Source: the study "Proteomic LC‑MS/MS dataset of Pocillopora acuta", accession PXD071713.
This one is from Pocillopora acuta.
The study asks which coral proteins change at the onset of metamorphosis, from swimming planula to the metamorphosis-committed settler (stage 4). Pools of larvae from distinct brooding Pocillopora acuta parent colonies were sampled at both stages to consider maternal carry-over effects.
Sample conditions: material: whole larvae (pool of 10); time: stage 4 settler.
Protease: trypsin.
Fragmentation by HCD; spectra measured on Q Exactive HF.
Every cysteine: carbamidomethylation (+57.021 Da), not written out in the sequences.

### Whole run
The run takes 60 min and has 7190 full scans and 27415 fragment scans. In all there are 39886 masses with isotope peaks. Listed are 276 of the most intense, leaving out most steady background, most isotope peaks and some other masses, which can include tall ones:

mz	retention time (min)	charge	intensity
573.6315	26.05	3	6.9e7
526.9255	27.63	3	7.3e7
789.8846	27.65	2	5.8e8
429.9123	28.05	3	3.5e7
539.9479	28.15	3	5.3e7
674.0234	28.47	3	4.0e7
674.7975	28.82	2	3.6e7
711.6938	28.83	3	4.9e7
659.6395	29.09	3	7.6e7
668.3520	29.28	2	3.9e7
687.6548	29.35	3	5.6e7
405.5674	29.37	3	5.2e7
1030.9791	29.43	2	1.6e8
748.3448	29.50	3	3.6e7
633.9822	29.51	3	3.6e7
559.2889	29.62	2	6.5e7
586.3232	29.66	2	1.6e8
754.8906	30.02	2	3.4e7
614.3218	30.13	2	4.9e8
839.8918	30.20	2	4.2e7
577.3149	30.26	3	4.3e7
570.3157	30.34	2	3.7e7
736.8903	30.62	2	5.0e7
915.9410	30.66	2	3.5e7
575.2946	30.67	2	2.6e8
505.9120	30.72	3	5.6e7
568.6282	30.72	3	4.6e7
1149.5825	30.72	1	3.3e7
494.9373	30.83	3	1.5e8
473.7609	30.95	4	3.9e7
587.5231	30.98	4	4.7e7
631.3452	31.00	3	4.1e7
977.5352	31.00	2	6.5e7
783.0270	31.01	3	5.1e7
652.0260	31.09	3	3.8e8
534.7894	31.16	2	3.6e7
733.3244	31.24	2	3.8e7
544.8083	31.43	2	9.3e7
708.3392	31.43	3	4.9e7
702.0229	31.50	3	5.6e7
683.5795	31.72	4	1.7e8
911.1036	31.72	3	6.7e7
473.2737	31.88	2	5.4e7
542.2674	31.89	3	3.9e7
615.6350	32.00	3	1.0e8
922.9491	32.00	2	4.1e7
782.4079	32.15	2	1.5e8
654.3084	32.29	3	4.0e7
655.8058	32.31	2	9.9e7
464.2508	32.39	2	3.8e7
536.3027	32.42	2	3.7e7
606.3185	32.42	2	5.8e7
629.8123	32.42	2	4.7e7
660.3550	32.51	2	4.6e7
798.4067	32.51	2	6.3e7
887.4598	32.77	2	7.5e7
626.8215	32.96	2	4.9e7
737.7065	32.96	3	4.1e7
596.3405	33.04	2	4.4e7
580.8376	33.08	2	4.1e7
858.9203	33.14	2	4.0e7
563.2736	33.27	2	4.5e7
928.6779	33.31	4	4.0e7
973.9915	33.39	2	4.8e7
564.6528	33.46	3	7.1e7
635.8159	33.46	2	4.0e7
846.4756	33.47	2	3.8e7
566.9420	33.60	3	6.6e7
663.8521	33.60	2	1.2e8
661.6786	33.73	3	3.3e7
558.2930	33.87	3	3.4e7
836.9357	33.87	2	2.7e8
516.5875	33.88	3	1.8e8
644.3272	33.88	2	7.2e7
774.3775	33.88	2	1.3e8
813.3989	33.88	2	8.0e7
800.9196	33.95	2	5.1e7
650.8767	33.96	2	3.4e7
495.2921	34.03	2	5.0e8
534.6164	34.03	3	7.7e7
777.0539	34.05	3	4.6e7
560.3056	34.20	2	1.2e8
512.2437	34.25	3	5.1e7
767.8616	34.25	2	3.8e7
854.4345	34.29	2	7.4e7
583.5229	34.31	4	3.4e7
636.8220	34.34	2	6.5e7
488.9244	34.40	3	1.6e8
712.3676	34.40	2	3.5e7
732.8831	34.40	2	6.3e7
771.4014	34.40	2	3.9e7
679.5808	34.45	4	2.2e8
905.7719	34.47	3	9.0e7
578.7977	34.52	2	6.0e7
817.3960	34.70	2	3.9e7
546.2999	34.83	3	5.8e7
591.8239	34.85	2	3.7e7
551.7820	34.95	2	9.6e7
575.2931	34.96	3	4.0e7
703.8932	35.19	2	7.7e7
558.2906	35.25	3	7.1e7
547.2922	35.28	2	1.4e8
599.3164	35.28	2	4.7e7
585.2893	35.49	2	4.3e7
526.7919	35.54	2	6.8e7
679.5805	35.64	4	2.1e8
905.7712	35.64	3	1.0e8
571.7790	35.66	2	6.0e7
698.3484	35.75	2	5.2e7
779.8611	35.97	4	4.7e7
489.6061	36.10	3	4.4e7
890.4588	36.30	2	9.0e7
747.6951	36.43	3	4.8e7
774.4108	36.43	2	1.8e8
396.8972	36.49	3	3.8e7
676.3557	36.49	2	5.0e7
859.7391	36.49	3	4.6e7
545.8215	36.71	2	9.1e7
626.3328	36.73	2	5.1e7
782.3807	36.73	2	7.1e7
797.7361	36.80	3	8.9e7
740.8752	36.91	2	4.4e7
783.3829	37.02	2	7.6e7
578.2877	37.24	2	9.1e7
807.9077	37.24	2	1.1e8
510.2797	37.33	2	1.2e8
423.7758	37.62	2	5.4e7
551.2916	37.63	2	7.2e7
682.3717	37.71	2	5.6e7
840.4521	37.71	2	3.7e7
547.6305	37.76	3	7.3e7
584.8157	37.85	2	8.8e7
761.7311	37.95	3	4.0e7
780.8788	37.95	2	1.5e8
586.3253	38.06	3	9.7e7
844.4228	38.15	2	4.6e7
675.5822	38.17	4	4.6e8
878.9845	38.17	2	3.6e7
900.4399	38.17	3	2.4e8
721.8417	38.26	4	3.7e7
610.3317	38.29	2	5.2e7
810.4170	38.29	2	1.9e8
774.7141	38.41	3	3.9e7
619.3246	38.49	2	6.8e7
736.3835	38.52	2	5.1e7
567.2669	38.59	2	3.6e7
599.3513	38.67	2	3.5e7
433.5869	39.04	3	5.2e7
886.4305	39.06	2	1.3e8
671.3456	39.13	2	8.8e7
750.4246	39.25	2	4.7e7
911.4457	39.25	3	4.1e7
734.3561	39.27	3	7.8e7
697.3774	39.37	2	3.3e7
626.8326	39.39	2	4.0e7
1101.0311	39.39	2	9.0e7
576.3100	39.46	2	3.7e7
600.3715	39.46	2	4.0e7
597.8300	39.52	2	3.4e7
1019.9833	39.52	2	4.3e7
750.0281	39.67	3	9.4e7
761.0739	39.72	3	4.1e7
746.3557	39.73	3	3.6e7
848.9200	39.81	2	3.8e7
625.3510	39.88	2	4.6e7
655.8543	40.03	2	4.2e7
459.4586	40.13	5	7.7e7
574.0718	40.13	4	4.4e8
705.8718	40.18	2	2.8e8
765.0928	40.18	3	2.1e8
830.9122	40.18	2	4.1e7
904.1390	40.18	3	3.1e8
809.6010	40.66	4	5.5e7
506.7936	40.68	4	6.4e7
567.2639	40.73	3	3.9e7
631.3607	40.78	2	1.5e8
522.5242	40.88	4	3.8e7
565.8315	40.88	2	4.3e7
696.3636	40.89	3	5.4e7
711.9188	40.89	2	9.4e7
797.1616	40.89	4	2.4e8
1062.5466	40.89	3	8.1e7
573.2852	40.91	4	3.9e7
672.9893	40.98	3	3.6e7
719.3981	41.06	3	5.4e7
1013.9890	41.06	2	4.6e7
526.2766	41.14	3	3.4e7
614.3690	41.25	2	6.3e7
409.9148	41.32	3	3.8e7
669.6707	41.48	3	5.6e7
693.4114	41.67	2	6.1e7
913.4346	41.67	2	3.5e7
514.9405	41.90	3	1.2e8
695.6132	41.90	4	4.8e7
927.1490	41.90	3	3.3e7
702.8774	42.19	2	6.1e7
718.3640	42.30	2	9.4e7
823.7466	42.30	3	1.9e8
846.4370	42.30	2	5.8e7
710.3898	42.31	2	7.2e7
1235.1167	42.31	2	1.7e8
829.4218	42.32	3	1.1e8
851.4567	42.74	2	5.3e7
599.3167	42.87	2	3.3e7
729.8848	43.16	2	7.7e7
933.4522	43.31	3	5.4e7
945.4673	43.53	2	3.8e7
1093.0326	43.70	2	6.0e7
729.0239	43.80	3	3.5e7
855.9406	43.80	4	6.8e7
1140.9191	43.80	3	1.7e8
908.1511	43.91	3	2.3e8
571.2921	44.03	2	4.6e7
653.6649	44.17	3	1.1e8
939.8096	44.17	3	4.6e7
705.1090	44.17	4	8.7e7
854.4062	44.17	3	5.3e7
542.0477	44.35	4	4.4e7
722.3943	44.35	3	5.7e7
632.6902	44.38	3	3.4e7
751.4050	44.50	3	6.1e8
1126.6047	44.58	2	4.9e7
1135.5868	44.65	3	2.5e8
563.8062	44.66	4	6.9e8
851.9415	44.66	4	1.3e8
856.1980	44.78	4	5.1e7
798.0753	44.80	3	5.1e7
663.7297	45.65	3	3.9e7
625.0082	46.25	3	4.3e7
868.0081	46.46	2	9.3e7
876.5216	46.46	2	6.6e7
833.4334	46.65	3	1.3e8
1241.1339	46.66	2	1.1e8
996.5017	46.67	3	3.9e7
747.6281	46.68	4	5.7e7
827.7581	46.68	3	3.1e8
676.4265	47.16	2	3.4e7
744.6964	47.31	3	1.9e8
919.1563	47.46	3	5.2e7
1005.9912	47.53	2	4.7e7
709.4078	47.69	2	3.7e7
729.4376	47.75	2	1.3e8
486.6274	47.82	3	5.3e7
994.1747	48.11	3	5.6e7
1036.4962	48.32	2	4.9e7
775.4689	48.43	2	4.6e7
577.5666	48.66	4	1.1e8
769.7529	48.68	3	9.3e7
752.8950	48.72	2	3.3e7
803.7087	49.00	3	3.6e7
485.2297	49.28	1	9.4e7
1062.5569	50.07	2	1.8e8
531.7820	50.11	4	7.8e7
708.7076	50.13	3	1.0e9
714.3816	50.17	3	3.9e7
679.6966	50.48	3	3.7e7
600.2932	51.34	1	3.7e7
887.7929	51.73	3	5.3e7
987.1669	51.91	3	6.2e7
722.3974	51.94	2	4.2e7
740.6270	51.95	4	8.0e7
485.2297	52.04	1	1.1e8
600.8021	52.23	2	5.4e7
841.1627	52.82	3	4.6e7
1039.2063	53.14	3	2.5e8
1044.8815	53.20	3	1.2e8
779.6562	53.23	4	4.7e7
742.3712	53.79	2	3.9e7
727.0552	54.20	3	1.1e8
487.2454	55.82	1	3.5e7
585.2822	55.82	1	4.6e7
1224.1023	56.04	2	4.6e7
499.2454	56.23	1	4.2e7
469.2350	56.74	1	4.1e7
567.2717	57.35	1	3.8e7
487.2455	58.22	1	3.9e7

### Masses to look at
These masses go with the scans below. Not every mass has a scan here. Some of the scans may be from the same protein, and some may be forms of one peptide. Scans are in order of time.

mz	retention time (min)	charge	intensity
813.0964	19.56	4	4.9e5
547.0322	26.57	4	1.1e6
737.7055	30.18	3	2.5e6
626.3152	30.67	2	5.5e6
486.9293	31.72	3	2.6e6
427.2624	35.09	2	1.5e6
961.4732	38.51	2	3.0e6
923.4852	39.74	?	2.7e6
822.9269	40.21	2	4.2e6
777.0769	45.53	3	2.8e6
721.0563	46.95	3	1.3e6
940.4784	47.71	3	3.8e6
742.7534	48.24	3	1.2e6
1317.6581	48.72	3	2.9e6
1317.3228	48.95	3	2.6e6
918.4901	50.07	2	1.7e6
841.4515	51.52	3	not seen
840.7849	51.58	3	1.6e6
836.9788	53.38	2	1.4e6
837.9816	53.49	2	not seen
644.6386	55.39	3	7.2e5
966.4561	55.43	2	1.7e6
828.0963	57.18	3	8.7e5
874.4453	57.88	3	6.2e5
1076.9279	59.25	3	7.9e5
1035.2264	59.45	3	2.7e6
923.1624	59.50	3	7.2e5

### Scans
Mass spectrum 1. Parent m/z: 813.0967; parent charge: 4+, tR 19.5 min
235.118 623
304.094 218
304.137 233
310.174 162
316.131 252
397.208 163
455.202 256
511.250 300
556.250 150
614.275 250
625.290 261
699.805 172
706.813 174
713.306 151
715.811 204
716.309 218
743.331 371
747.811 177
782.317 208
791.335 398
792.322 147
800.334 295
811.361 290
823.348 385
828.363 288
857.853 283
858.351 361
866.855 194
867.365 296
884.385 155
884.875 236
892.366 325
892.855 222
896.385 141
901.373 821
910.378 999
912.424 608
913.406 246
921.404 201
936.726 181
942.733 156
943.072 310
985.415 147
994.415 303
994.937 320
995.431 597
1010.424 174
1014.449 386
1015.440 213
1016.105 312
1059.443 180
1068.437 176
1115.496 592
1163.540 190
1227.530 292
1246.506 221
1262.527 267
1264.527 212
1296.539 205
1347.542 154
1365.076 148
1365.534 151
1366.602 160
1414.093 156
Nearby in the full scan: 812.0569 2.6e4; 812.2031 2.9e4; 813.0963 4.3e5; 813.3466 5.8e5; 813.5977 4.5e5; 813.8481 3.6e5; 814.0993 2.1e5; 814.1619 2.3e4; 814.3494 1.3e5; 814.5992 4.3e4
Matched peaks: {"743.33": "y5", "858.35": "y6", "713.31": "y12-NH3++"}
Proposed sequence: LTDEELDEM(+15.99)MREADLNGDGQIDYEEFR
Reliability: 0.30

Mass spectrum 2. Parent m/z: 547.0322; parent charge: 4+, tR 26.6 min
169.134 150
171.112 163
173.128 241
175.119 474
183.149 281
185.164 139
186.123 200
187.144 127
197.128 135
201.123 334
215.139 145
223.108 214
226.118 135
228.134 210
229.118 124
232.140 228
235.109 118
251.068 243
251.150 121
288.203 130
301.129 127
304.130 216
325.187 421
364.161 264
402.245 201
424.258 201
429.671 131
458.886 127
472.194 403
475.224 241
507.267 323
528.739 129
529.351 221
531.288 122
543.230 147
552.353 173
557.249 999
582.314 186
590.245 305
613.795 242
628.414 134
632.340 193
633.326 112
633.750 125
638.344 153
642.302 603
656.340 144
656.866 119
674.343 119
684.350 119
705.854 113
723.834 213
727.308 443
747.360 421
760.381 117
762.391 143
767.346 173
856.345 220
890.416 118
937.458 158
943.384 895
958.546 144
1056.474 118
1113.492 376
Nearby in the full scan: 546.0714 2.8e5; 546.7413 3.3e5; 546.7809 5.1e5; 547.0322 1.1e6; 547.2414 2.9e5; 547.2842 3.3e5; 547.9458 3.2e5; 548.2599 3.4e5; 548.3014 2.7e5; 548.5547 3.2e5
Matched peaks: {"175.12": "y1", "232.14": "y2", "475.22": "y4", "590.25": "y5", "727.31": "y6", "364.16": "y6++", "856.35": "y7", "943.38": "y8", "472.19": "y8++", "1056.47": "y9", "528.74": "y9++", "1113.49": "y10", "557.25": "y10++", "613.80": "y11++", "642.30": "y12++", "723.83": "y13++", "767.35": "y14++", "552.35": "b5", "958.55": "b9", "171.11": "internal GI", "173.13": "internal IS-CO", "201.12": "internal IS", "228.13": "internal IN", "325.19": "internal PIN", "424.26": "internal PINV"}
Proposed sequence: VKPINVSYGIGISEHDNEGR as its M+1 isotope
Reliability: 0.99
Protein: DNA repair nuclease/redox regulator APEX1 (pdam_00021370, A0A3M6UGN3, Pocillopora damicornis)

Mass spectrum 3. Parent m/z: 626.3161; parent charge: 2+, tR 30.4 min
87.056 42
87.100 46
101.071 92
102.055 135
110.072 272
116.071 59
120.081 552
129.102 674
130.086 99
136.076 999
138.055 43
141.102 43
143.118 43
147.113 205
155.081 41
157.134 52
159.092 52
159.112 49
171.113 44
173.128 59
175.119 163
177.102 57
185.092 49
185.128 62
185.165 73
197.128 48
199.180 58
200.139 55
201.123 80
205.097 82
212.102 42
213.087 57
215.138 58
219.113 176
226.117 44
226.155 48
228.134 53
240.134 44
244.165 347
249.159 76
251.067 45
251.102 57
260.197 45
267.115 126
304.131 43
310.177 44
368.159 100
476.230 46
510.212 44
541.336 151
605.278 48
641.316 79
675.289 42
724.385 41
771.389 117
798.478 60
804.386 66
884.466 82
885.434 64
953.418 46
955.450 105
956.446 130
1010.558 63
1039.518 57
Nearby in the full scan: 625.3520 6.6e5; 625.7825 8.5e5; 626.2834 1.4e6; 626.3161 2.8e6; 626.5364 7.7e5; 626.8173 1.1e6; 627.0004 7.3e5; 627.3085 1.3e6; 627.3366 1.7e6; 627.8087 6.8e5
Matched peaks: {"147.11": "y1", "244.17": "y2", "541.34": "y5", "771.39": "y7", "884.47": "y8", "205.10": "b2", "368.16": "b3", "129.10": "y1-H2O", "130.09": "y1-NH3", "226.16": "y2-H2O", "177.10": "a2", "173.13": "internal TV-CO", "185.09": "internal DP-CO", "197.13": "internal VP", "201.12": "internal TV", "213.09": "internal DP", "120.08": "imm. F", "136.08": "imm. Y"}
Proposed sequence: FGYLDDPTVPK
Reliability: 0.99
Protein: Glucose-6-phosphate 1-dehydrogenase (pdam_00019648, A0A3M6T5M4, Pocillopora damicornis)

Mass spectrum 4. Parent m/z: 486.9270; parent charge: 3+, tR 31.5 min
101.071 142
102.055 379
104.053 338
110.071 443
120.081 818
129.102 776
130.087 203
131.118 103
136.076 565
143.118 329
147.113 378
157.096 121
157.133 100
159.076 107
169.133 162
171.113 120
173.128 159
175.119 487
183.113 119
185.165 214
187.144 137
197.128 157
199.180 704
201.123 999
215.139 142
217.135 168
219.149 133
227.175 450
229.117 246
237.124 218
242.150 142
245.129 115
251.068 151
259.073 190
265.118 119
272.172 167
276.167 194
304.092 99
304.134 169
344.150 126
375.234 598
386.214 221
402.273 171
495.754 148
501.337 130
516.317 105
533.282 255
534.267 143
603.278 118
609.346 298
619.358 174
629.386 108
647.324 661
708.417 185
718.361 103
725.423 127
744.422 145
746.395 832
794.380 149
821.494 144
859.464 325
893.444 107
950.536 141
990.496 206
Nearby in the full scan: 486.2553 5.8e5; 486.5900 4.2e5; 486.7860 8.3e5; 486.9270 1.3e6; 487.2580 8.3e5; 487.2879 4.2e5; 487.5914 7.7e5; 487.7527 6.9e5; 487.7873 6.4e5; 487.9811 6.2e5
Matched peaks: {"175.12": "y1", "272.17": "y2", "609.35": "y5", "708.42": "y6", "821.49": "y7", "950.54": "y8", "102.06": "imm. E", "110.07": "imm. H", "136.08": "imm. Y"}
Proposed sequence: SGVTYELVSHIPR as its M+1 isotope
Reliability: 0.80
Protein: Kinesin motor domain-containing protein (pdam_00021088, A0A3M6TUX3, Pocillopora damicornis), if the peptide is right

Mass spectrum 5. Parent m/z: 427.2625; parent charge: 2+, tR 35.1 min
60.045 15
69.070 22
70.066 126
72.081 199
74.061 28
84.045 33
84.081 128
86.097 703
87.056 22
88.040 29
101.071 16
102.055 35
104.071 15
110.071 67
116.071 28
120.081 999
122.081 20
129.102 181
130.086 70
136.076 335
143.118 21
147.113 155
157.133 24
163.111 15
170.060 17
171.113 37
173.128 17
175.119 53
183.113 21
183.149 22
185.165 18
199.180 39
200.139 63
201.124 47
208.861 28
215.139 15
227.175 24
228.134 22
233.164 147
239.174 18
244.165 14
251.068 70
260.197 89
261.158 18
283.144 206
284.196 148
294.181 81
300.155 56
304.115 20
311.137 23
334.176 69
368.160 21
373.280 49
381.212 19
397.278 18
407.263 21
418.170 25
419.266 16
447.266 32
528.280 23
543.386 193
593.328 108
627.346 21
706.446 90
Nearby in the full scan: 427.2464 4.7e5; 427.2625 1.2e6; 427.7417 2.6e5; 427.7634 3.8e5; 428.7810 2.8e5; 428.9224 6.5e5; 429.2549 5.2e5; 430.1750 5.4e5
Matched peaks: {"147.11": "y1", "260.20": "y2", "373.28": "y3", "543.39": "y5", "706.45": "y6", "311.14": "b2", "368.16": "b3", "129.10": "y1-H2O", "130.09": "y1-NH3", "283.14": "a2", "143.12": "internal GI-CO", "171.11": "internal GI", "199.18": "internal IL-CO", "227.18": "internal IL", "284.20": "internal GIL", "334.18": "internal YGI", "397.28": "internal GILI", "84.08": "imm. K-NH3", "86.10": "imm. L/I", "120.08": "imm. F", "136.08": "imm. Y"}
Proposed sequence: FYGILIK
Reliability: 0.98
Protein: EF-hand domain-containing protein (pdam_00013427, A0A3M6UXJ1, Pocillopora damicornis)

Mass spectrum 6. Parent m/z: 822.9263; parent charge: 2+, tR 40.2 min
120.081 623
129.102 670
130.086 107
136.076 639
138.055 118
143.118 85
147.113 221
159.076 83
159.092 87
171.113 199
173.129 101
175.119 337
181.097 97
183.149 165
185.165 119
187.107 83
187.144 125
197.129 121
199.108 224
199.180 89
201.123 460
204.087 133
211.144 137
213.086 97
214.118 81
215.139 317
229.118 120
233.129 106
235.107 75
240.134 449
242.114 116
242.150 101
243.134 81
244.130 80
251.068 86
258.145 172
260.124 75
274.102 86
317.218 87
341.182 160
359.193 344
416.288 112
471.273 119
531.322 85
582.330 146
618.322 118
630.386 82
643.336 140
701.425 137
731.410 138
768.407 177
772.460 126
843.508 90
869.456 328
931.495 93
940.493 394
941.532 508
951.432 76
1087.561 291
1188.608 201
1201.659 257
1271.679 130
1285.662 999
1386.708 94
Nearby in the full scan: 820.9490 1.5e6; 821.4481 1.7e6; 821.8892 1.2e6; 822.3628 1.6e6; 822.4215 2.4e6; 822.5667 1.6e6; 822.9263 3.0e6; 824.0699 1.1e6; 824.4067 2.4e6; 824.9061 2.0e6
Matched peaks: {"175.12": "y1", "768.41": "y6", "869.46": "y7", "940.49": "y8", "1087.56": "y9", "1188.61": "y10", "1285.66": "y11", "643.34": "y11++", "1386.71": "y12", "258.15": "b3", "359.19": "b4", "240.13": "b3-H2O", "341.18": "b4-H2O", "171.11": "internal TP-CO", "173.13": "internal SI-CO", "181.10": "internal TP-H2O", "187.11": "internal SV", "187.14": "internal IT-CO", "197.13": "internal IT-H2O", "199.11": "internal TP", "201.12": "internal SI", "215.14": "internal IT", "242.11": "internal ATS-H2O", "260.12": "internal ATS", "120.08": "imm. F", "136.08": "imm. Y"}
Proposed sequence: GSITPTFATSVMYIR as its M+1 isotope
Reliability: 0.99
Protein: Glucose-6-phosphate 1-dehydrogenase (pdam_00019648, A0A3M6T5M4, Pocillopora damicornis)

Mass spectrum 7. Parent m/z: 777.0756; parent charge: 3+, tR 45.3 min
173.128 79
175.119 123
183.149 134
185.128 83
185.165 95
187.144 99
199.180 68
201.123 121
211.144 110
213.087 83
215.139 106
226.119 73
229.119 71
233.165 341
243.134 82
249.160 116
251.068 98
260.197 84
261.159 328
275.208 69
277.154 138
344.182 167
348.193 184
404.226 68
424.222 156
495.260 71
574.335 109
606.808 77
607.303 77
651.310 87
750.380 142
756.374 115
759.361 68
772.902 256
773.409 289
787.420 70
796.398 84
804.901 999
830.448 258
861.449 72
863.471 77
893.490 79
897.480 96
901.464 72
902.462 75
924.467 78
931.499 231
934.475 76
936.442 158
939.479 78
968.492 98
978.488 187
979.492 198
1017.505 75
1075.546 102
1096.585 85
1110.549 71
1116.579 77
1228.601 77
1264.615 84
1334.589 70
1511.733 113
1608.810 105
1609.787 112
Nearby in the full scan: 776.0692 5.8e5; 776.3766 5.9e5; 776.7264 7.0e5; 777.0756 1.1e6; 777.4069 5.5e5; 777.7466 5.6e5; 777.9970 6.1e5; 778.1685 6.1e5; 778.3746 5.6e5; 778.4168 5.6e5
Matched peaks: {"275.21": "y2", "934.48": "y8", "1228.60": "y10", "1511.73": "y13", "756.37": "y13++", "1608.81": "y14", "804.90": "y14++", "861.45": "y15++", "261.16": "b2", "424.22": "b3", "772.90": "y14-CH4SO++", "796.40": "y14-NH3++", "233.17": "a2", "348.19": "internal YLA", "495.26": "internal FYLA", "773.41": "y14-CH4SO++ 13C"}
Proposed sequence: LFYLALPPSVFM(+15.99)DTSENIKK
Reliability: 0.90
Protein: Glucose-6-phosphate 1-dehydrogenase (pdam_00019648, A0A3M6T5M4, Pocillopora damicornis)

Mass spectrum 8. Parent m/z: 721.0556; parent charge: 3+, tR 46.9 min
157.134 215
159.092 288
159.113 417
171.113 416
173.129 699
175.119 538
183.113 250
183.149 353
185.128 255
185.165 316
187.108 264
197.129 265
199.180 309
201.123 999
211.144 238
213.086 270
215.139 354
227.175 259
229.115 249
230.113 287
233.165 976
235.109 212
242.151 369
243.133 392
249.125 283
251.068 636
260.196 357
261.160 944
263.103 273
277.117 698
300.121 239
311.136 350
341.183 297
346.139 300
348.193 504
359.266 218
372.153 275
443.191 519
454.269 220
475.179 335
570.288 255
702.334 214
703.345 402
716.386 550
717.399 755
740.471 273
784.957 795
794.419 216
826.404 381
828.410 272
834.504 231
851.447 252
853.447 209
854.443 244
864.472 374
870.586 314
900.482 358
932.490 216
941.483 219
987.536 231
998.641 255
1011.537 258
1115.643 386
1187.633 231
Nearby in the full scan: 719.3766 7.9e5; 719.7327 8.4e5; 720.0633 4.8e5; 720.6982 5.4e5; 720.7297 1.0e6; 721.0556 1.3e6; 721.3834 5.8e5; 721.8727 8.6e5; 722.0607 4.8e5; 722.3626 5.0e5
Matched peaks: {"260.20": "y2", "359.27": "y3", "1115.64": "y10", "784.96": "y14++", "834.50": "y15++", "346.14": "b3-H2O", "475.18": "b4-H2O"}
Proposed sequence: ESFEVPDKLGNEVMIIVLK as its M+1 isotope
Reliability: 0.80
Protein: a variant or close relative of Agrin (pdam_00018672, A0A3M6UMQ2, Pocillopora damicornis), if the peptide is right

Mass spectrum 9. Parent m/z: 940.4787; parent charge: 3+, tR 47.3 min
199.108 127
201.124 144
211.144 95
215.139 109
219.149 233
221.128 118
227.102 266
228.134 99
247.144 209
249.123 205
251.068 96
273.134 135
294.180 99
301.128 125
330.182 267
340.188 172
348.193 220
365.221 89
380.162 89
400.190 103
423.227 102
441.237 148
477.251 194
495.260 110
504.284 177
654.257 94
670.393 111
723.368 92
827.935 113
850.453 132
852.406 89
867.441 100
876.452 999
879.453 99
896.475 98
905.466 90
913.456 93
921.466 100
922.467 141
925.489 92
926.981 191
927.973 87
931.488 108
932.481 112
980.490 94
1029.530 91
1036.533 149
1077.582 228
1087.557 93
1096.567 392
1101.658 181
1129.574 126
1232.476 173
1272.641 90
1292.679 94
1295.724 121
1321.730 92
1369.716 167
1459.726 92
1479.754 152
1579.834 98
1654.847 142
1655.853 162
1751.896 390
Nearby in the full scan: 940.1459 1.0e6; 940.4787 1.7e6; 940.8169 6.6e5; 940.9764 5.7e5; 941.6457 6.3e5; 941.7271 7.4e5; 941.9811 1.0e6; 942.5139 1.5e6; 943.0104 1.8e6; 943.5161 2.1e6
Matched peaks: {"294.18": "y2", "365.22": "y3", "723.37": "y7", "1036.53": "y10", "1369.72": "y13", "1654.85": "y16", "827.94": "y16++", "1751.90": "y17", "876.45": "y17++", "1096.57": "y21++", "247.14": "b2", "348.19": "b3", "495.26": "b4", "852.41": "b7", "926.98": "b17++", "867.44": "y17-H2O++", "1087.56": "y21-H2O++", "330.18": "b3-H2O", "477.25": "b4-H2O", "219.15": "a2", "199.11": "internal TP", "201.12": "internal VT", "215.14": "internal IT", "221.13": "internal TF-CO", "227.10": "internal PE", "249.12": "internal TF", "340.19": "internal PEI", "380.16": "internal TFM", "441.24": "internal PEIT", "1655.85": "y16 13C"}
Proposed sequence: FVTFMPEITPPTSPHVALEAASEAFK as its M+2 isotope
Reliability: 0.99
Protein: Agrin (pdam_00018672, A0A3M6UMQ2, Pocillopora damicornis)

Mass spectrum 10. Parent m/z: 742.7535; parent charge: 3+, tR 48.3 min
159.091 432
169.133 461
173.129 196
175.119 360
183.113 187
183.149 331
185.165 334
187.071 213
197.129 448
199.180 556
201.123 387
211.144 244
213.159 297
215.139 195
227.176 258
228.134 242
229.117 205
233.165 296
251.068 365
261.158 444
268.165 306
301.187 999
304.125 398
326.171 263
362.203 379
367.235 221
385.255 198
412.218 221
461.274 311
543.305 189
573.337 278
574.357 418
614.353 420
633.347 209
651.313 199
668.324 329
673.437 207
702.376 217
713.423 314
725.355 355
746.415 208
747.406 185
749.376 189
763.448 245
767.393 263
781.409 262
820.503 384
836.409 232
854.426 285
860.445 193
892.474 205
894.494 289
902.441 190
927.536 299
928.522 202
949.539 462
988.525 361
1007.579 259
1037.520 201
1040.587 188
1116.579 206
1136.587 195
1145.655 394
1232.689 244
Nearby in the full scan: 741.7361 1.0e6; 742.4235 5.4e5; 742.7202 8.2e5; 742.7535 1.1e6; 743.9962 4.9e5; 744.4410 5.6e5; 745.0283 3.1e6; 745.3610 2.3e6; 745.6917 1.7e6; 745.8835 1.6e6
Matched peaks: {"261.16": "y2", "362.20": "y3", "461.27": "y4", "574.36": "y5", "673.44": "y6", "820.50": "y7", "949.54": "y8", "1145.66": "y10", "573.34": "y10++", "1232.69": "y11", "227.18": "b2", "894.49": "b9", "199.18": "a2", "228.13": "internal AVG", "268.17": "internal PVA", "326.17": "internal PVE", "367.24": "internal PVAV"}
Proposed sequence: IIPVAVGDEVSPVEFVIVTNK as its M+1 isotope
Reliability: 0.99
Protein: Agrin (pdam_00018672, A0A3M6UMQ2, Pocillopora damicornis)

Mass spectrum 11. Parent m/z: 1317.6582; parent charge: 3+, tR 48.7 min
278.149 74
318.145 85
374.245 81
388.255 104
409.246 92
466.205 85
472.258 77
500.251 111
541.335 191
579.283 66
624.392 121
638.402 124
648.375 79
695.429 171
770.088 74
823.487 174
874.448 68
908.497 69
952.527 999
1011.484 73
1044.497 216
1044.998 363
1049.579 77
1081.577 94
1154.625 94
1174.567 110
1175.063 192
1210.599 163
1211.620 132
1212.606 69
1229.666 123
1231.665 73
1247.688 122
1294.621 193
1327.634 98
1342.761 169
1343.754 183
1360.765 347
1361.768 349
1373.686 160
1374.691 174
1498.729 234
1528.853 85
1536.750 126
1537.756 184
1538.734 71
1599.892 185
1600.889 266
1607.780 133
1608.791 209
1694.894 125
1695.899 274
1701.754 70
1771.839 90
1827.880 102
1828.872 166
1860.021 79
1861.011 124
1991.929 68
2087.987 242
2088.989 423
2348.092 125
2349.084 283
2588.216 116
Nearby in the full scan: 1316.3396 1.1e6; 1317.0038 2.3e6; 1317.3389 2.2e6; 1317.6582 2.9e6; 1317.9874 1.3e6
Matched peaks: {"541.34": "y5", "1608.79": "y15"}
Proposed sequence: SISPIELENTVLGQYIGNPDAEGDGKFGYLDDPTVPK as its M+2 isotope
Reliability: 0.45
Also possible: SISPIELENTVLGQYIGN(+0.98)PDAEGDGKFGYLDDPTVPK as its M+1 isotope (0.05)
Protein: Glucose-6-phosphate 1-dehydrogenase (pdam_00019648, A0A3M6T5M4, Pocillopora damicornis), if the peptide is right

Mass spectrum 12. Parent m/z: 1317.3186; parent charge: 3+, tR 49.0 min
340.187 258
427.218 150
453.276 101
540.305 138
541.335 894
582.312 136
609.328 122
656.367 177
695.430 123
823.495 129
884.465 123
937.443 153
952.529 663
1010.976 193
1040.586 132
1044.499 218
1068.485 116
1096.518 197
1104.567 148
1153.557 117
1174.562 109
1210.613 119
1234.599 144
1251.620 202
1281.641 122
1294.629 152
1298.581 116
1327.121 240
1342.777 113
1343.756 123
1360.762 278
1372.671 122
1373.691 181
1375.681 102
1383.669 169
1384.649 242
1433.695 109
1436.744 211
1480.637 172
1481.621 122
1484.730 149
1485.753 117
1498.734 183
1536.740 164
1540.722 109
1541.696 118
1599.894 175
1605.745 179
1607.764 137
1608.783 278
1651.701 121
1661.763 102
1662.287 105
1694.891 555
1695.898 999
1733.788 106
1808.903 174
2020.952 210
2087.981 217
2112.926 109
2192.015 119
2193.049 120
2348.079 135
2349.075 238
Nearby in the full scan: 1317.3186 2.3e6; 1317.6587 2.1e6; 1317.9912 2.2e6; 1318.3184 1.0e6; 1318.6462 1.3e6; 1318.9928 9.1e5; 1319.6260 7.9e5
Matched peaks: {"541.34": "y5", "656.37": "y6", "884.47": "y8", "1104.57": "y10", "1251.62": "y11", "1436.74": "y13", "1608.78": "y15", "1808.90": "y17", "2020.95": "y19", "1010.98": "y19++", "2192.02": "y21", "1096.52": "y21++", "1234.60": "y23++", "1327.12": "y25++", "1383.67": "y26++", "1540.72": "y29++", "609.33": "b6-H2O", "340.19": "internal PIE", "427.22": "internal SPIE", "582.31": "internal PIELE"}
Proposed sequence: SISPIELENTVLGQYIGNPDAEGDGKFGYLDDPTVPK as its M+1 isotope
Reliability: 0.50
Also possible: SISPIELEN(+0.98)TVLGQYIGNPDAEGDGKFGYLDDPTVPK (0.30)
Protein: Glucose-6-phosphate 1-dehydrogenase (pdam_00019648, A0A3M6T5M4, Pocillopora damicornis), if the peptide is right

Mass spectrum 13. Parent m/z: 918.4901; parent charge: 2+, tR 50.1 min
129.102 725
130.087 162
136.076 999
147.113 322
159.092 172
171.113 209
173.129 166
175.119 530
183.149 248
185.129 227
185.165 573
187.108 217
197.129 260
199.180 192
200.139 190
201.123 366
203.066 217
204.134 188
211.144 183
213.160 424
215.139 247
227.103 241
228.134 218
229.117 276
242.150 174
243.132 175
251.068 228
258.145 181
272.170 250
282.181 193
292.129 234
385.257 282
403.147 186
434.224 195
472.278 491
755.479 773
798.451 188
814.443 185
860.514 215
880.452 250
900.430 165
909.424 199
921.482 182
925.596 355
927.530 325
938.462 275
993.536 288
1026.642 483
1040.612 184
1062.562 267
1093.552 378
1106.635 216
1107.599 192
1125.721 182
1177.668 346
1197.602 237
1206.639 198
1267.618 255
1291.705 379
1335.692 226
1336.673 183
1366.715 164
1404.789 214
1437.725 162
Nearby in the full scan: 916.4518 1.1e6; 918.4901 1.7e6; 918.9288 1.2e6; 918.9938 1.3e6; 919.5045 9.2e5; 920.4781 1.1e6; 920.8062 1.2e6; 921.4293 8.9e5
Matched peaks: {"175.12": "y1", "880.45": "y7", "993.54": "y8", "1106.64": "y9", "1177.67": "y10", "1291.71": "y11", "1404.79": "y12", "136.08": "imm. Y"}
Proposed sequence: MNSVINAIIDQYSVIR
Reliability: 0.80
Protein: Agrin (pdam_00018672, A0A3M6UMQ2, Pocillopora damicornis), if the peptide is right

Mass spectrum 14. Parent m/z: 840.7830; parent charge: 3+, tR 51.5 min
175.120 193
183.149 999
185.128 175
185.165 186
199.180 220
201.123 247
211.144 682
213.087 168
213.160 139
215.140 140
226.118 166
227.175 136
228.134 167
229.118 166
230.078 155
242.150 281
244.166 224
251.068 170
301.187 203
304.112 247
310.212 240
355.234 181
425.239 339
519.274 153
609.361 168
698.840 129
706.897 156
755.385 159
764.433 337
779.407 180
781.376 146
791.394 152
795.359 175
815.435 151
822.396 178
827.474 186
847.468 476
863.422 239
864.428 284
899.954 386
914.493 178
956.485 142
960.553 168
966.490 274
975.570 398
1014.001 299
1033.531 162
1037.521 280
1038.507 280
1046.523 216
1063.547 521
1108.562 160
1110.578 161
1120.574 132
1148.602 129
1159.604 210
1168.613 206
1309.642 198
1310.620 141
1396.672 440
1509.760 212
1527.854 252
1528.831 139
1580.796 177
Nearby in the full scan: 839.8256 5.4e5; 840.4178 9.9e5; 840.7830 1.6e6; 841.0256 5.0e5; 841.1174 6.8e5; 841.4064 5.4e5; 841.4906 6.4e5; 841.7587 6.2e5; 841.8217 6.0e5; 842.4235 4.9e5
Matched peaks: {"781.38": "y6", "966.49": "y8", "1037.52": "y9", "519.27": "y9++", "1108.56": "y10", "1309.64": "y12", "1396.67": "y13", "698.84": "y13++", "1509.76": "y14", "755.39": "y14++", "1580.80": "y15", "864.43": "y16++", "899.95": "y17++", "956.49": "y18++", "1014.00": "y19++", "1063.55": "y20++", "1168.61": "y22++", "779.41": "y22+++", "185.13": "b2", "609.36": "b6", "1159.60": "y22-H2O++", "310.21": "internal PIV", "425.24": "internal PIVD"}
Proposed sequence: AIPIVDLAFAISSNAAGKEETFQK
Reliability: 0.99
Protein: a variant or close relative of Agrin (pdam_00018672, A0A3M6UMQ2, Pocillopora damicornis)

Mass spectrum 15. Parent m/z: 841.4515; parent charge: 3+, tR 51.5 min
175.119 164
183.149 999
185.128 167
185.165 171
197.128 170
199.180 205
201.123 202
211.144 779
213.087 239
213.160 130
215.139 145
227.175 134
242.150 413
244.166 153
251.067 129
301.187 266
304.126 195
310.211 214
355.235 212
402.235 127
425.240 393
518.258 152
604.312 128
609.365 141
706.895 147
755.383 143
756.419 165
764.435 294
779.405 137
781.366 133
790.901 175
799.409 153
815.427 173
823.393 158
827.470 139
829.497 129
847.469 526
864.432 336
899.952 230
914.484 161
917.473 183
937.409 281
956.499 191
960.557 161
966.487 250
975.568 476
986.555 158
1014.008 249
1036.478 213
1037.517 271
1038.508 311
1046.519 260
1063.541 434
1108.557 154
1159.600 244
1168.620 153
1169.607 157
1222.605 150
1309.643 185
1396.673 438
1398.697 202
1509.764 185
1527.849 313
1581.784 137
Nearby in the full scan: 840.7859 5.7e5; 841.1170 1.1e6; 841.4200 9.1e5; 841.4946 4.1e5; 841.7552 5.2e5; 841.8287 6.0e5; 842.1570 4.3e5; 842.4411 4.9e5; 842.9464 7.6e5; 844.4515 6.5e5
Matched peaks: {"781.37": "y6", "966.49": "y8", "1037.52": "y9", "1108.56": "y10", "1222.61": "y11", "1309.64": "y12", "1396.67": "y13", "1509.76": "y14", "755.38": "y14++", "790.90": "y15++", "864.43": "y16++", "899.95": "y17++", "956.50": "y18++", "1014.01": "y19++", "1063.54": "y20++", "1168.62": "y22++", "779.41": "y22+++", "185.13": "b2", "609.37": "b6", "1159.60": "y22-H2O++", "310.21": "internal PIV", "425.24": "internal PIVD"}
Proposed sequence: AIPIVDLAFAISSNAAGKEETFQK as its M+2 isotope
Reliability: 0.99
Protein: a variant or close relative of Agrin (pdam_00018672, A0A3M6UMQ2, Pocillopora damicornis)

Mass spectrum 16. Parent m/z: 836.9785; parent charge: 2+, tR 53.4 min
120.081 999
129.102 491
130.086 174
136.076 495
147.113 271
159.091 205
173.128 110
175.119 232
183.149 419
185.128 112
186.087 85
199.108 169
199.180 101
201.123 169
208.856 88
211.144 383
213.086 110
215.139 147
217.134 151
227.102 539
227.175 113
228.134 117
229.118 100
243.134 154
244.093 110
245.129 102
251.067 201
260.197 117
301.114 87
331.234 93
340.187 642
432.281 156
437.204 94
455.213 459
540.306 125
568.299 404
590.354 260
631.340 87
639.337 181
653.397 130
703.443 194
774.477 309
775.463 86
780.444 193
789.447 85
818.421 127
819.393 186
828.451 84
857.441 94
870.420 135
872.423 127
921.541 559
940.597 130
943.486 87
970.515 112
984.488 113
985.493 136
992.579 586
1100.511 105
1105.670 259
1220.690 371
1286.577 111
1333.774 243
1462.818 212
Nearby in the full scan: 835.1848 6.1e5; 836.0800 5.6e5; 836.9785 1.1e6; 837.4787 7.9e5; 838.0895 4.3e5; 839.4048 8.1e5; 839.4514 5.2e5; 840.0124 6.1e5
Matched peaks: {"147.11": "y1", "260.20": "y2", "331.23": "y3", "432.28": "y4", "590.35": "y6", "703.44": "y7", "774.48": "y8", "921.54": "y9", "992.58": "y10", "1105.67": "y11", "1220.69": "y12", "1333.77": "y13", "1462.82": "y14", "780.44": "y15++", "211.14": "b2", "340.19": "b3", "568.30": "b5", "129.10": "y1-H2O", "130.09": "y1-NH3", "183.15": "a2", "540.31": "a5", "173.13": "internal IS-CO", "185.13": "internal LA", "199.11": "internal PE-CO", "201.12": "internal IS", "215.14": "internal EL-CO", "227.10": "internal PE", "229.12": "internal LD", "243.13": "internal EL", "455.21": "internal PELD", "639.34": "internal PELDLA", "120.08": "imm. F"}
Proposed sequence: LPELDLAFAISATALK
Reliability: 0.99
Protein: Agrin (pdam_00018672, A0A3M6UMQ2, Pocillopora damicornis)

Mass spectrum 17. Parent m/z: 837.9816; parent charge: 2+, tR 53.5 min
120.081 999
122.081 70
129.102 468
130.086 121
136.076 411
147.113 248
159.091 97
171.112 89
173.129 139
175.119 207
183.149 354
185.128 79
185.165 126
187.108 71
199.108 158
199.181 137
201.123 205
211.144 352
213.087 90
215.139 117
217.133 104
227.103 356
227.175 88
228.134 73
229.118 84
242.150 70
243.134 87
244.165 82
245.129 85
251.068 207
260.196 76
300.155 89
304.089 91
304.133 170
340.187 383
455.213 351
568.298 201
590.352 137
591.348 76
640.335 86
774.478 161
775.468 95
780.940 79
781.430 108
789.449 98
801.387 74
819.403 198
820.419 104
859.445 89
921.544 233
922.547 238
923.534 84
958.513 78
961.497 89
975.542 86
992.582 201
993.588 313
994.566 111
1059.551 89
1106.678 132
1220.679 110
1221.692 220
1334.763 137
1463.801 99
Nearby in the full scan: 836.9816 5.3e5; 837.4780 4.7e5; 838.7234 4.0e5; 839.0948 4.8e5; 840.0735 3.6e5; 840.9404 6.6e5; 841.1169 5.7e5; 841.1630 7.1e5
Matched peaks: {"147.11": "y1", "260.20": "y2", "590.35": "y6", "774.48": "y8", "921.54": "y9", "992.58": "y10", "1220.68": "y12", "211.14": "b2", "340.19": "b3", "568.30": "b5", "129.10": "y1-H2O", "130.09": "y1-NH3", "975.54": "y10-NH3", "183.15": "a2", "300.16": "internal DLA", "455.21": "internal PELD", "120.08": "imm. F", "922.55": "y9 13C", "993.59": "y10 13C", "1221.69": "y12 13C"}
Proposed sequence: LPELDLAFAISATALK as its M+2 isotope
Reliability: 0.99
Protein: Agrin (pdam_00018672, A0A3M6UMQ2, Pocillopora damicornis)

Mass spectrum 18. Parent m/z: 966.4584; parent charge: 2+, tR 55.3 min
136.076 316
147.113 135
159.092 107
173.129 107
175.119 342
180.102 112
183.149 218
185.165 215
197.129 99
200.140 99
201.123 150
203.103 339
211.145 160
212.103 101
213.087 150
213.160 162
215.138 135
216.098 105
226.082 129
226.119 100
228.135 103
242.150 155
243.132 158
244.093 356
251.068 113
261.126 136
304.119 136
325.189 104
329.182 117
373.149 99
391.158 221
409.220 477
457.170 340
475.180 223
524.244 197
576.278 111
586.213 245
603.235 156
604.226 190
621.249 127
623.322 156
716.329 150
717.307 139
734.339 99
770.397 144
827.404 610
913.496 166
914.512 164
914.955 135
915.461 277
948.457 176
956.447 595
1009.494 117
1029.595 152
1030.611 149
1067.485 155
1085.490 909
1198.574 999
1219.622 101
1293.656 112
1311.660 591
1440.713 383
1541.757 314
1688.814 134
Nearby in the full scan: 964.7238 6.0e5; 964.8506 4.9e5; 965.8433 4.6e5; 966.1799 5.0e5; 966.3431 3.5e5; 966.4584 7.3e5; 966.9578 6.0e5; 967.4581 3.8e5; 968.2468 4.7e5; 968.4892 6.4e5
Matched peaks: {"175.12": "y1", "409.22": "y3", "524.24": "y4", "623.32": "y5", "827.40": "y7", "956.45": "y8", "1085.49": "y9", "1198.57": "y10", "1311.66": "y11", "1440.71": "y12", "1541.76": "y13", "1688.81": "y14", "244.09": "b2", "391.16": "b3", "621.25": "b5", "734.34": "b6", "1067.49": "y9-H2O", "1293.66": "y11-H2O", "226.08": "b2-H2O", "373.15": "b3-H2O", "475.18": "b4-NH3", "603.24": "b5-H2O", "604.23": "b5-NH3", "716.33": "b6-H2O", "717.31": "b6-NH3", "216.10": "a2", "215.14": "internal EL-CO", "243.13": "internal EL"}
Proposed sequence: QDFTELLEEGFVDSFR
Reliability: 0.99
Protein: DNA repair nuclease/redox regulator APEX1 (pdam_00021370, A0A3M6UGN3, Pocillopora damicornis)

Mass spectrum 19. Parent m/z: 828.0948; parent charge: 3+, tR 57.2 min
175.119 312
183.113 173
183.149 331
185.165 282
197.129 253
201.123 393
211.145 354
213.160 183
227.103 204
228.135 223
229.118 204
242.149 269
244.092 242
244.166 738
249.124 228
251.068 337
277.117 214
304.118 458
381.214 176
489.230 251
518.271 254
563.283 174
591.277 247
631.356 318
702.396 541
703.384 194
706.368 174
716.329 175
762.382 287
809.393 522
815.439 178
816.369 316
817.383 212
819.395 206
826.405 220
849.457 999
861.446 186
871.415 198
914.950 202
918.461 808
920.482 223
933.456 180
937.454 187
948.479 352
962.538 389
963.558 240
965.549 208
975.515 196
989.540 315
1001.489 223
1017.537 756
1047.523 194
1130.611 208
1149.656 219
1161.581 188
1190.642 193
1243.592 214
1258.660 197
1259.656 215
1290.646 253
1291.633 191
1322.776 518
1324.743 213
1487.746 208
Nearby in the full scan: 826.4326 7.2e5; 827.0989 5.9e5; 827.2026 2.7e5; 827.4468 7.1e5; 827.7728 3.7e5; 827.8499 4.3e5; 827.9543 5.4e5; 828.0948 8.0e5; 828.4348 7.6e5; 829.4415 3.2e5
Matched peaks: {"175.12": "y1", "518.27": "y5", "631.36": "y6", "702.40": "y7", "849.46": "y8", "962.54": "y9", "1190.64": "y11", "591.28": "b5", "817.38": "b7", "1291.63": "b11", "563.28": "a5"}
Proposed sequence: ALQDYPETPYLDILFAINTAGR as its M+1 isotope
Reliability: 0.90
Protein: Agrin (pdam_00018672, A0A3M6UMQ2, Pocillopora damicornis)

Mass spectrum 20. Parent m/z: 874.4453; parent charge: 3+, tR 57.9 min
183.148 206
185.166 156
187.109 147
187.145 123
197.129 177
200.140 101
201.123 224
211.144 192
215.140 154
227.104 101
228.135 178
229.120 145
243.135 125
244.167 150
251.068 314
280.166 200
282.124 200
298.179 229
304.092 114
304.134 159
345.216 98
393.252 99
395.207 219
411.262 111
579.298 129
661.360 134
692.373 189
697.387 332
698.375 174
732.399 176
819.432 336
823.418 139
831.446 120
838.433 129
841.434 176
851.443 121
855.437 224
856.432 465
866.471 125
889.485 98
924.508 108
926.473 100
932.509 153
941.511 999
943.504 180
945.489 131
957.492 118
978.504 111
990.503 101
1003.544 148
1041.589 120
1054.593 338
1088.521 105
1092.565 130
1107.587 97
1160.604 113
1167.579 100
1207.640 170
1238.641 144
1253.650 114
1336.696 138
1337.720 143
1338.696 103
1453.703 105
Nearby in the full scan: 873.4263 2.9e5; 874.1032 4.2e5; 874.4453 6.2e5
Matched peaks: {"661.36": "y6", "732.40": "y7", "819.43": "y8", "932.51": "y9", "1003.54": "y10", "1207.64": "y12", "1338.70": "y13", "1453.70": "y14", "201.12": "b2", "841.43": "b8", "823.42": "b8-H2O"}
Proposed sequence: VTDSEPVIP(+15.99)LVDMGFAISATAINSR as its M+2 isotope
Reliability: 0.65
Also possible: VTDSEPVIPLVDM(+15.99)GFAISATAINSR as its M+2 isotope (0.20)
Protein: Agrin (pdam_00018672, A0A3M6UMQ2, Pocillopora damicornis)

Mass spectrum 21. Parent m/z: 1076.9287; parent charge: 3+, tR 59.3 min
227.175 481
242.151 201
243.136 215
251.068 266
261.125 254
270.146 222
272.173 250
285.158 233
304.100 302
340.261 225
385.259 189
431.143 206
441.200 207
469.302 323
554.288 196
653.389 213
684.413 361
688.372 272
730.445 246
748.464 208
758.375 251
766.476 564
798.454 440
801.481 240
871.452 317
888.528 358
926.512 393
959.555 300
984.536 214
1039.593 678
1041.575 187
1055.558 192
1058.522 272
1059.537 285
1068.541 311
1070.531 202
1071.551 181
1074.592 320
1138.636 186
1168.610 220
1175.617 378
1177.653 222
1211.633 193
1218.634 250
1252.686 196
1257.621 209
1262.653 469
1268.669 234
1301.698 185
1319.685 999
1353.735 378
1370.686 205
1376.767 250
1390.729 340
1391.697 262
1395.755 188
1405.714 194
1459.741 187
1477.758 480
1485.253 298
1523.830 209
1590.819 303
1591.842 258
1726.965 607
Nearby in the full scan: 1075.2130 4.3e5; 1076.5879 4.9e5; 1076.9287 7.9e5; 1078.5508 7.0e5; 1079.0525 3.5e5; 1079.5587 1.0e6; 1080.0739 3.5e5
Matched peaks: {"730.45": "y6", "801.48": "y7", "888.53": "y8", "959.56": "y9", "1074.59": "y10", "1175.62": "y11", "1262.65": "y12", "1319.69": "y13", "1390.73": "y14", "1477.76": "y15", "1590.82": "y16", "227.18": "b2", "340.26": "b3", "469.30": "b4", "766.48": "b7", "1376.77": "b13", "1523.83": "b14", "1459.74": "y15-H2O", "1059.54": "y21-H2O++", "748.46": "b7-H2O", "441.20": "internal PEVD"}
Proposed sequence: IILEPTVPEVDLGFIISAGSTDASATLQQIK as its M+2 isotope
Reliability: 0.99
Protein: Agrin (pdam_00018672, A0A3M6UMQ2, Pocillopora damicornis)

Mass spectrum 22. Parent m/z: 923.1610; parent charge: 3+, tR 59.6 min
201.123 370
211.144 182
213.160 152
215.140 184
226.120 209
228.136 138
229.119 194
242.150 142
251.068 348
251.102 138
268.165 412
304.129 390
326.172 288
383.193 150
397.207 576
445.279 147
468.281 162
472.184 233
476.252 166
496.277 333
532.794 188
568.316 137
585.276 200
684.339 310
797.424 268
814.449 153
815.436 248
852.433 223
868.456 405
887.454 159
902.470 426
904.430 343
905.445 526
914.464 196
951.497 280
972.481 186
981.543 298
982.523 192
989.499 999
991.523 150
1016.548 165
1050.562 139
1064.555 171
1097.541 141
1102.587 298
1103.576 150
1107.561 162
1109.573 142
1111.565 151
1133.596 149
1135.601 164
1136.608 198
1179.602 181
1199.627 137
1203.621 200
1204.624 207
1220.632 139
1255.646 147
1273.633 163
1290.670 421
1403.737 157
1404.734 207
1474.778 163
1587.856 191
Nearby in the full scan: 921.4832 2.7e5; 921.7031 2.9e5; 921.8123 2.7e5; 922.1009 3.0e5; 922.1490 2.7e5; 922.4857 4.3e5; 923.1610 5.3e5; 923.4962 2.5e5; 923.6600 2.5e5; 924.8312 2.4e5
Matched peaks: {"445.28": "y4", "815.44": "y8", "902.47": "y9", "989.50": "y10", "1102.59": "y11", "1203.62": "y12", "1290.67": "y13", "1403.74": "y14", "1474.78": "y15", "1587.86": "y16", "229.12": "b2", "326.17": "b3", "397.21": "b4", "496.28": "b5", "852.43": "b8", "1179.60": "b11", "972.48": "y10-NH3", "1273.63": "y13-NH3", "201.12": "a2", "468.28": "a5", "268.17": "internal PAV", "472.18": "internal PQMD", "684.34": "internal PQMDLV", "1204.62": "y12 13C", "1404.73": "y14 13C"}
Proposed sequence: DLPAVPQMDLVLAISTISSNANANLAK as its M+1 isotope
Reliability: 0.99
Protein: Agrin (pdam_00018672, A0A3M6UMQ2, Pocillopora damicornis)

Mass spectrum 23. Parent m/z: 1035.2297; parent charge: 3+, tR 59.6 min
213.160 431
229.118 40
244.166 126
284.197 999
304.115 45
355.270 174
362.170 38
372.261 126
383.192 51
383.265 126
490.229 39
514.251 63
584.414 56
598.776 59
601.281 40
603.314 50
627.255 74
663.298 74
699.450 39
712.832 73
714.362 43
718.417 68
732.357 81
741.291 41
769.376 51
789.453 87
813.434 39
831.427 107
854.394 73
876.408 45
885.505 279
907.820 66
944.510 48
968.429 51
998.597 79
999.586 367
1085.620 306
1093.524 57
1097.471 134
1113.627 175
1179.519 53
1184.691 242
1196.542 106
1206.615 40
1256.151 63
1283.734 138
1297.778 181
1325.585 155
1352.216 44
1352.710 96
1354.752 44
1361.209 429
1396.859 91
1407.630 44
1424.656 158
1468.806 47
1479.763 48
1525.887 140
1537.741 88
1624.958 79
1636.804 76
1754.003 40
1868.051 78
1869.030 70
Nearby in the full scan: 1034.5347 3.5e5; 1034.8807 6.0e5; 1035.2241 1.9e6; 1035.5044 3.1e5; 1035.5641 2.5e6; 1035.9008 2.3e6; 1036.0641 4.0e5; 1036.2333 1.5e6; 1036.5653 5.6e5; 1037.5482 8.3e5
Matched peaks: {"244.17": "y2", "372.26": "y3", "584.41": "y5", "699.45": "y6", "885.51": "y8", "998.60": "y9", "1085.62": "y10", "1184.69": "y11", "1297.78": "y12", "1396.86": "y13", "1525.89": "y14", "1624.96": "y15", "1754.00": "y16", "1868.05": "y17", "1256.15": "y23++", "1361.21": "y25++", "213.16": "b2", "284.20": "b3", "383.27": "b4", "1352.22": "y25-H2O++", "1352.71": "y25-NH3++", "355.27": "a4", "229.12": "internal EV", "383.19": "internal PLGD"}
Proposed sequence: VIAVPLGDEDNLNEVEVIVSIGEDVIKPK
Reliability: 0.99
Protein: Agrin (pdam_00018672, A0A3M6UMQ2, Pocillopora damicornis)

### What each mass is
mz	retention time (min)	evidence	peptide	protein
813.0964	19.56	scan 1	LTDEELDEM(+15.99)MREADLNGDGQIDYEEFR (only a guess)	-
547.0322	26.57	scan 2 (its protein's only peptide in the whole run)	VKPINVSYGIGISEHDNEGR as its M+1 isotope	DNA repair nuclease/redox regulator APEX1 (A0A3M6UGN3) (rests on one peptide)
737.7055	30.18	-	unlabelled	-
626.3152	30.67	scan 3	FGYLDDPTVPK	Glucose-6-phosphate 1-dehydrogenase (A0A3M6T5M4)
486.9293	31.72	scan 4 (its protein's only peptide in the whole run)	SGVTYELVSHIPR as its M+1 isotope (uncertain)	Kinesin motor domain-containing protein (A0A3M6TUX3), if the peptide is right (rests on one peptide)
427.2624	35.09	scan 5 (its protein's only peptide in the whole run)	FYGILIK	EF-hand domain-containing protein (A0A3M6UXJ1) (rests on one peptide)
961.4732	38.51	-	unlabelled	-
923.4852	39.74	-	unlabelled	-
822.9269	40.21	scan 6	GSITPTFATSVMYIR as its M+1 isotope	Glucose-6-phosphate 1-dehydrogenase (A0A3M6T5M4)
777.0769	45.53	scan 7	LFYLALPPSVFM(+15.99)DTSENIKK	Glucose-6-phosphate 1-dehydrogenase (A0A3M6T5M4)
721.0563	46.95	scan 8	ESFEVPDKLGNEVMIIVLK as its M+1 isotope (uncertain)	a variant or close relative of Agrin (A0A3M6UMQ2), if the peptide is right
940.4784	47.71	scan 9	FVTFMPEITPPTSPHVALEAASEAFK as its M+2 isotope	Agrin (A0A3M6UMQ2)
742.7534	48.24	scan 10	IIPVAVGDEVSPVEFVIVTNK as its M+1 isotope	Agrin (A0A3M6UMQ2)
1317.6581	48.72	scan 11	SISPIELENTVLGQYIGNPDAEGDGKFGYLDDPTVPK as its M+2 isotope (only a guess)	Glucose-6-phosphate 1-dehydrogenase (A0A3M6T5M4), if the peptide is right
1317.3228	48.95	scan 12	SISPIELENTVLGQYIGNPDAEGDGKFGYLDDPTVPK as its M+1 isotope (uncertain)	Glucose-6-phosphate 1-dehydrogenase (A0A3M6T5M4), if the peptide is right
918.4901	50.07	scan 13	MNSVINAIIDQYSVIR (uncertain)	Agrin (A0A3M6UMQ2), if the peptide is right
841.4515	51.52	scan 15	AIPIVDLAFAISSNAAGKEETFQK as its M+2 isotope	a variant or close relative of Agrin (A0A3M6UMQ2)
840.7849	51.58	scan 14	AIPIVDLAFAISSNAAGKEETFQK	a variant or close relative of Agrin (A0A3M6UMQ2)
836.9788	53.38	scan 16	LPELDLAFAISATALK	Agrin (A0A3M6UMQ2)
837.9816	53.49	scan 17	LPELDLAFAISATALK as its M+2 isotope	Agrin (A0A3M6UMQ2)
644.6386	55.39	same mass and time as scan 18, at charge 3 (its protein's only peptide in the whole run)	QDFTELLEEGFVDSFR	DNA repair nuclease/redox regulator APEX1 (A0A3M6UGN3) (rests on one peptide)
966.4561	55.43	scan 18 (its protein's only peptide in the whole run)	QDFTELLEEGFVDSFR	DNA repair nuclease/redox regulator APEX1 (A0A3M6UGN3) (rests on one peptide)
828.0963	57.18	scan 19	ALQDYPETPYLDILFAINTAGR as its M+1 isotope	Agrin (A0A3M6UMQ2)
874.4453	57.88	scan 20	VTDSEPVIP(+15.99)LVDMGFAISATAINSR as its M+2 isotope (site uncertain)	Agrin (A0A3M6UMQ2)
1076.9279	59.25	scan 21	IILEPTVPEVDLGFIISAGSTDASATLQQIK as its M+2 isotope	Agrin (A0A3M6UMQ2)
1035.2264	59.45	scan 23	VIAVPLGDEDNLNEVEVIVSIGEDVIKPK	Agrin (A0A3M6UMQ2)
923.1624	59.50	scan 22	DLPAVPQMDLVLAISTISSNANANLAK as its M+1 isotope	Agrin (A0A3M6UMQ2)

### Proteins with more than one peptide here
- Scans 2 and 18: 2 peptides of DNA repair nuclease/redox regulator APEX1 (pdam_00021370, A0A3M6UGN3, Pocillopora damicornis). These scans cover residues 141-160 and 242-257 of its 321 residues.
- Scans 3, 6 and 7: 3 peptides of Glucose-6-phosphate 1-dehydrogenase (pdam_00019648, A0A3M6T5M4, Pocillopora damicornis). These scans cover residues 158-177 and 341-366 of its 536 residues. Scans 11 and 12 may belong here too.
- Scans 9, 10, 14, 15, 16, 17, 19, 20, 21, 22 and 23: 9 peptides of Agrin (pdam_00018672, A0A3M6UMQ2, Pocillopora damicornis) or of its close relatives. Scans 8 and 13 may belong here too.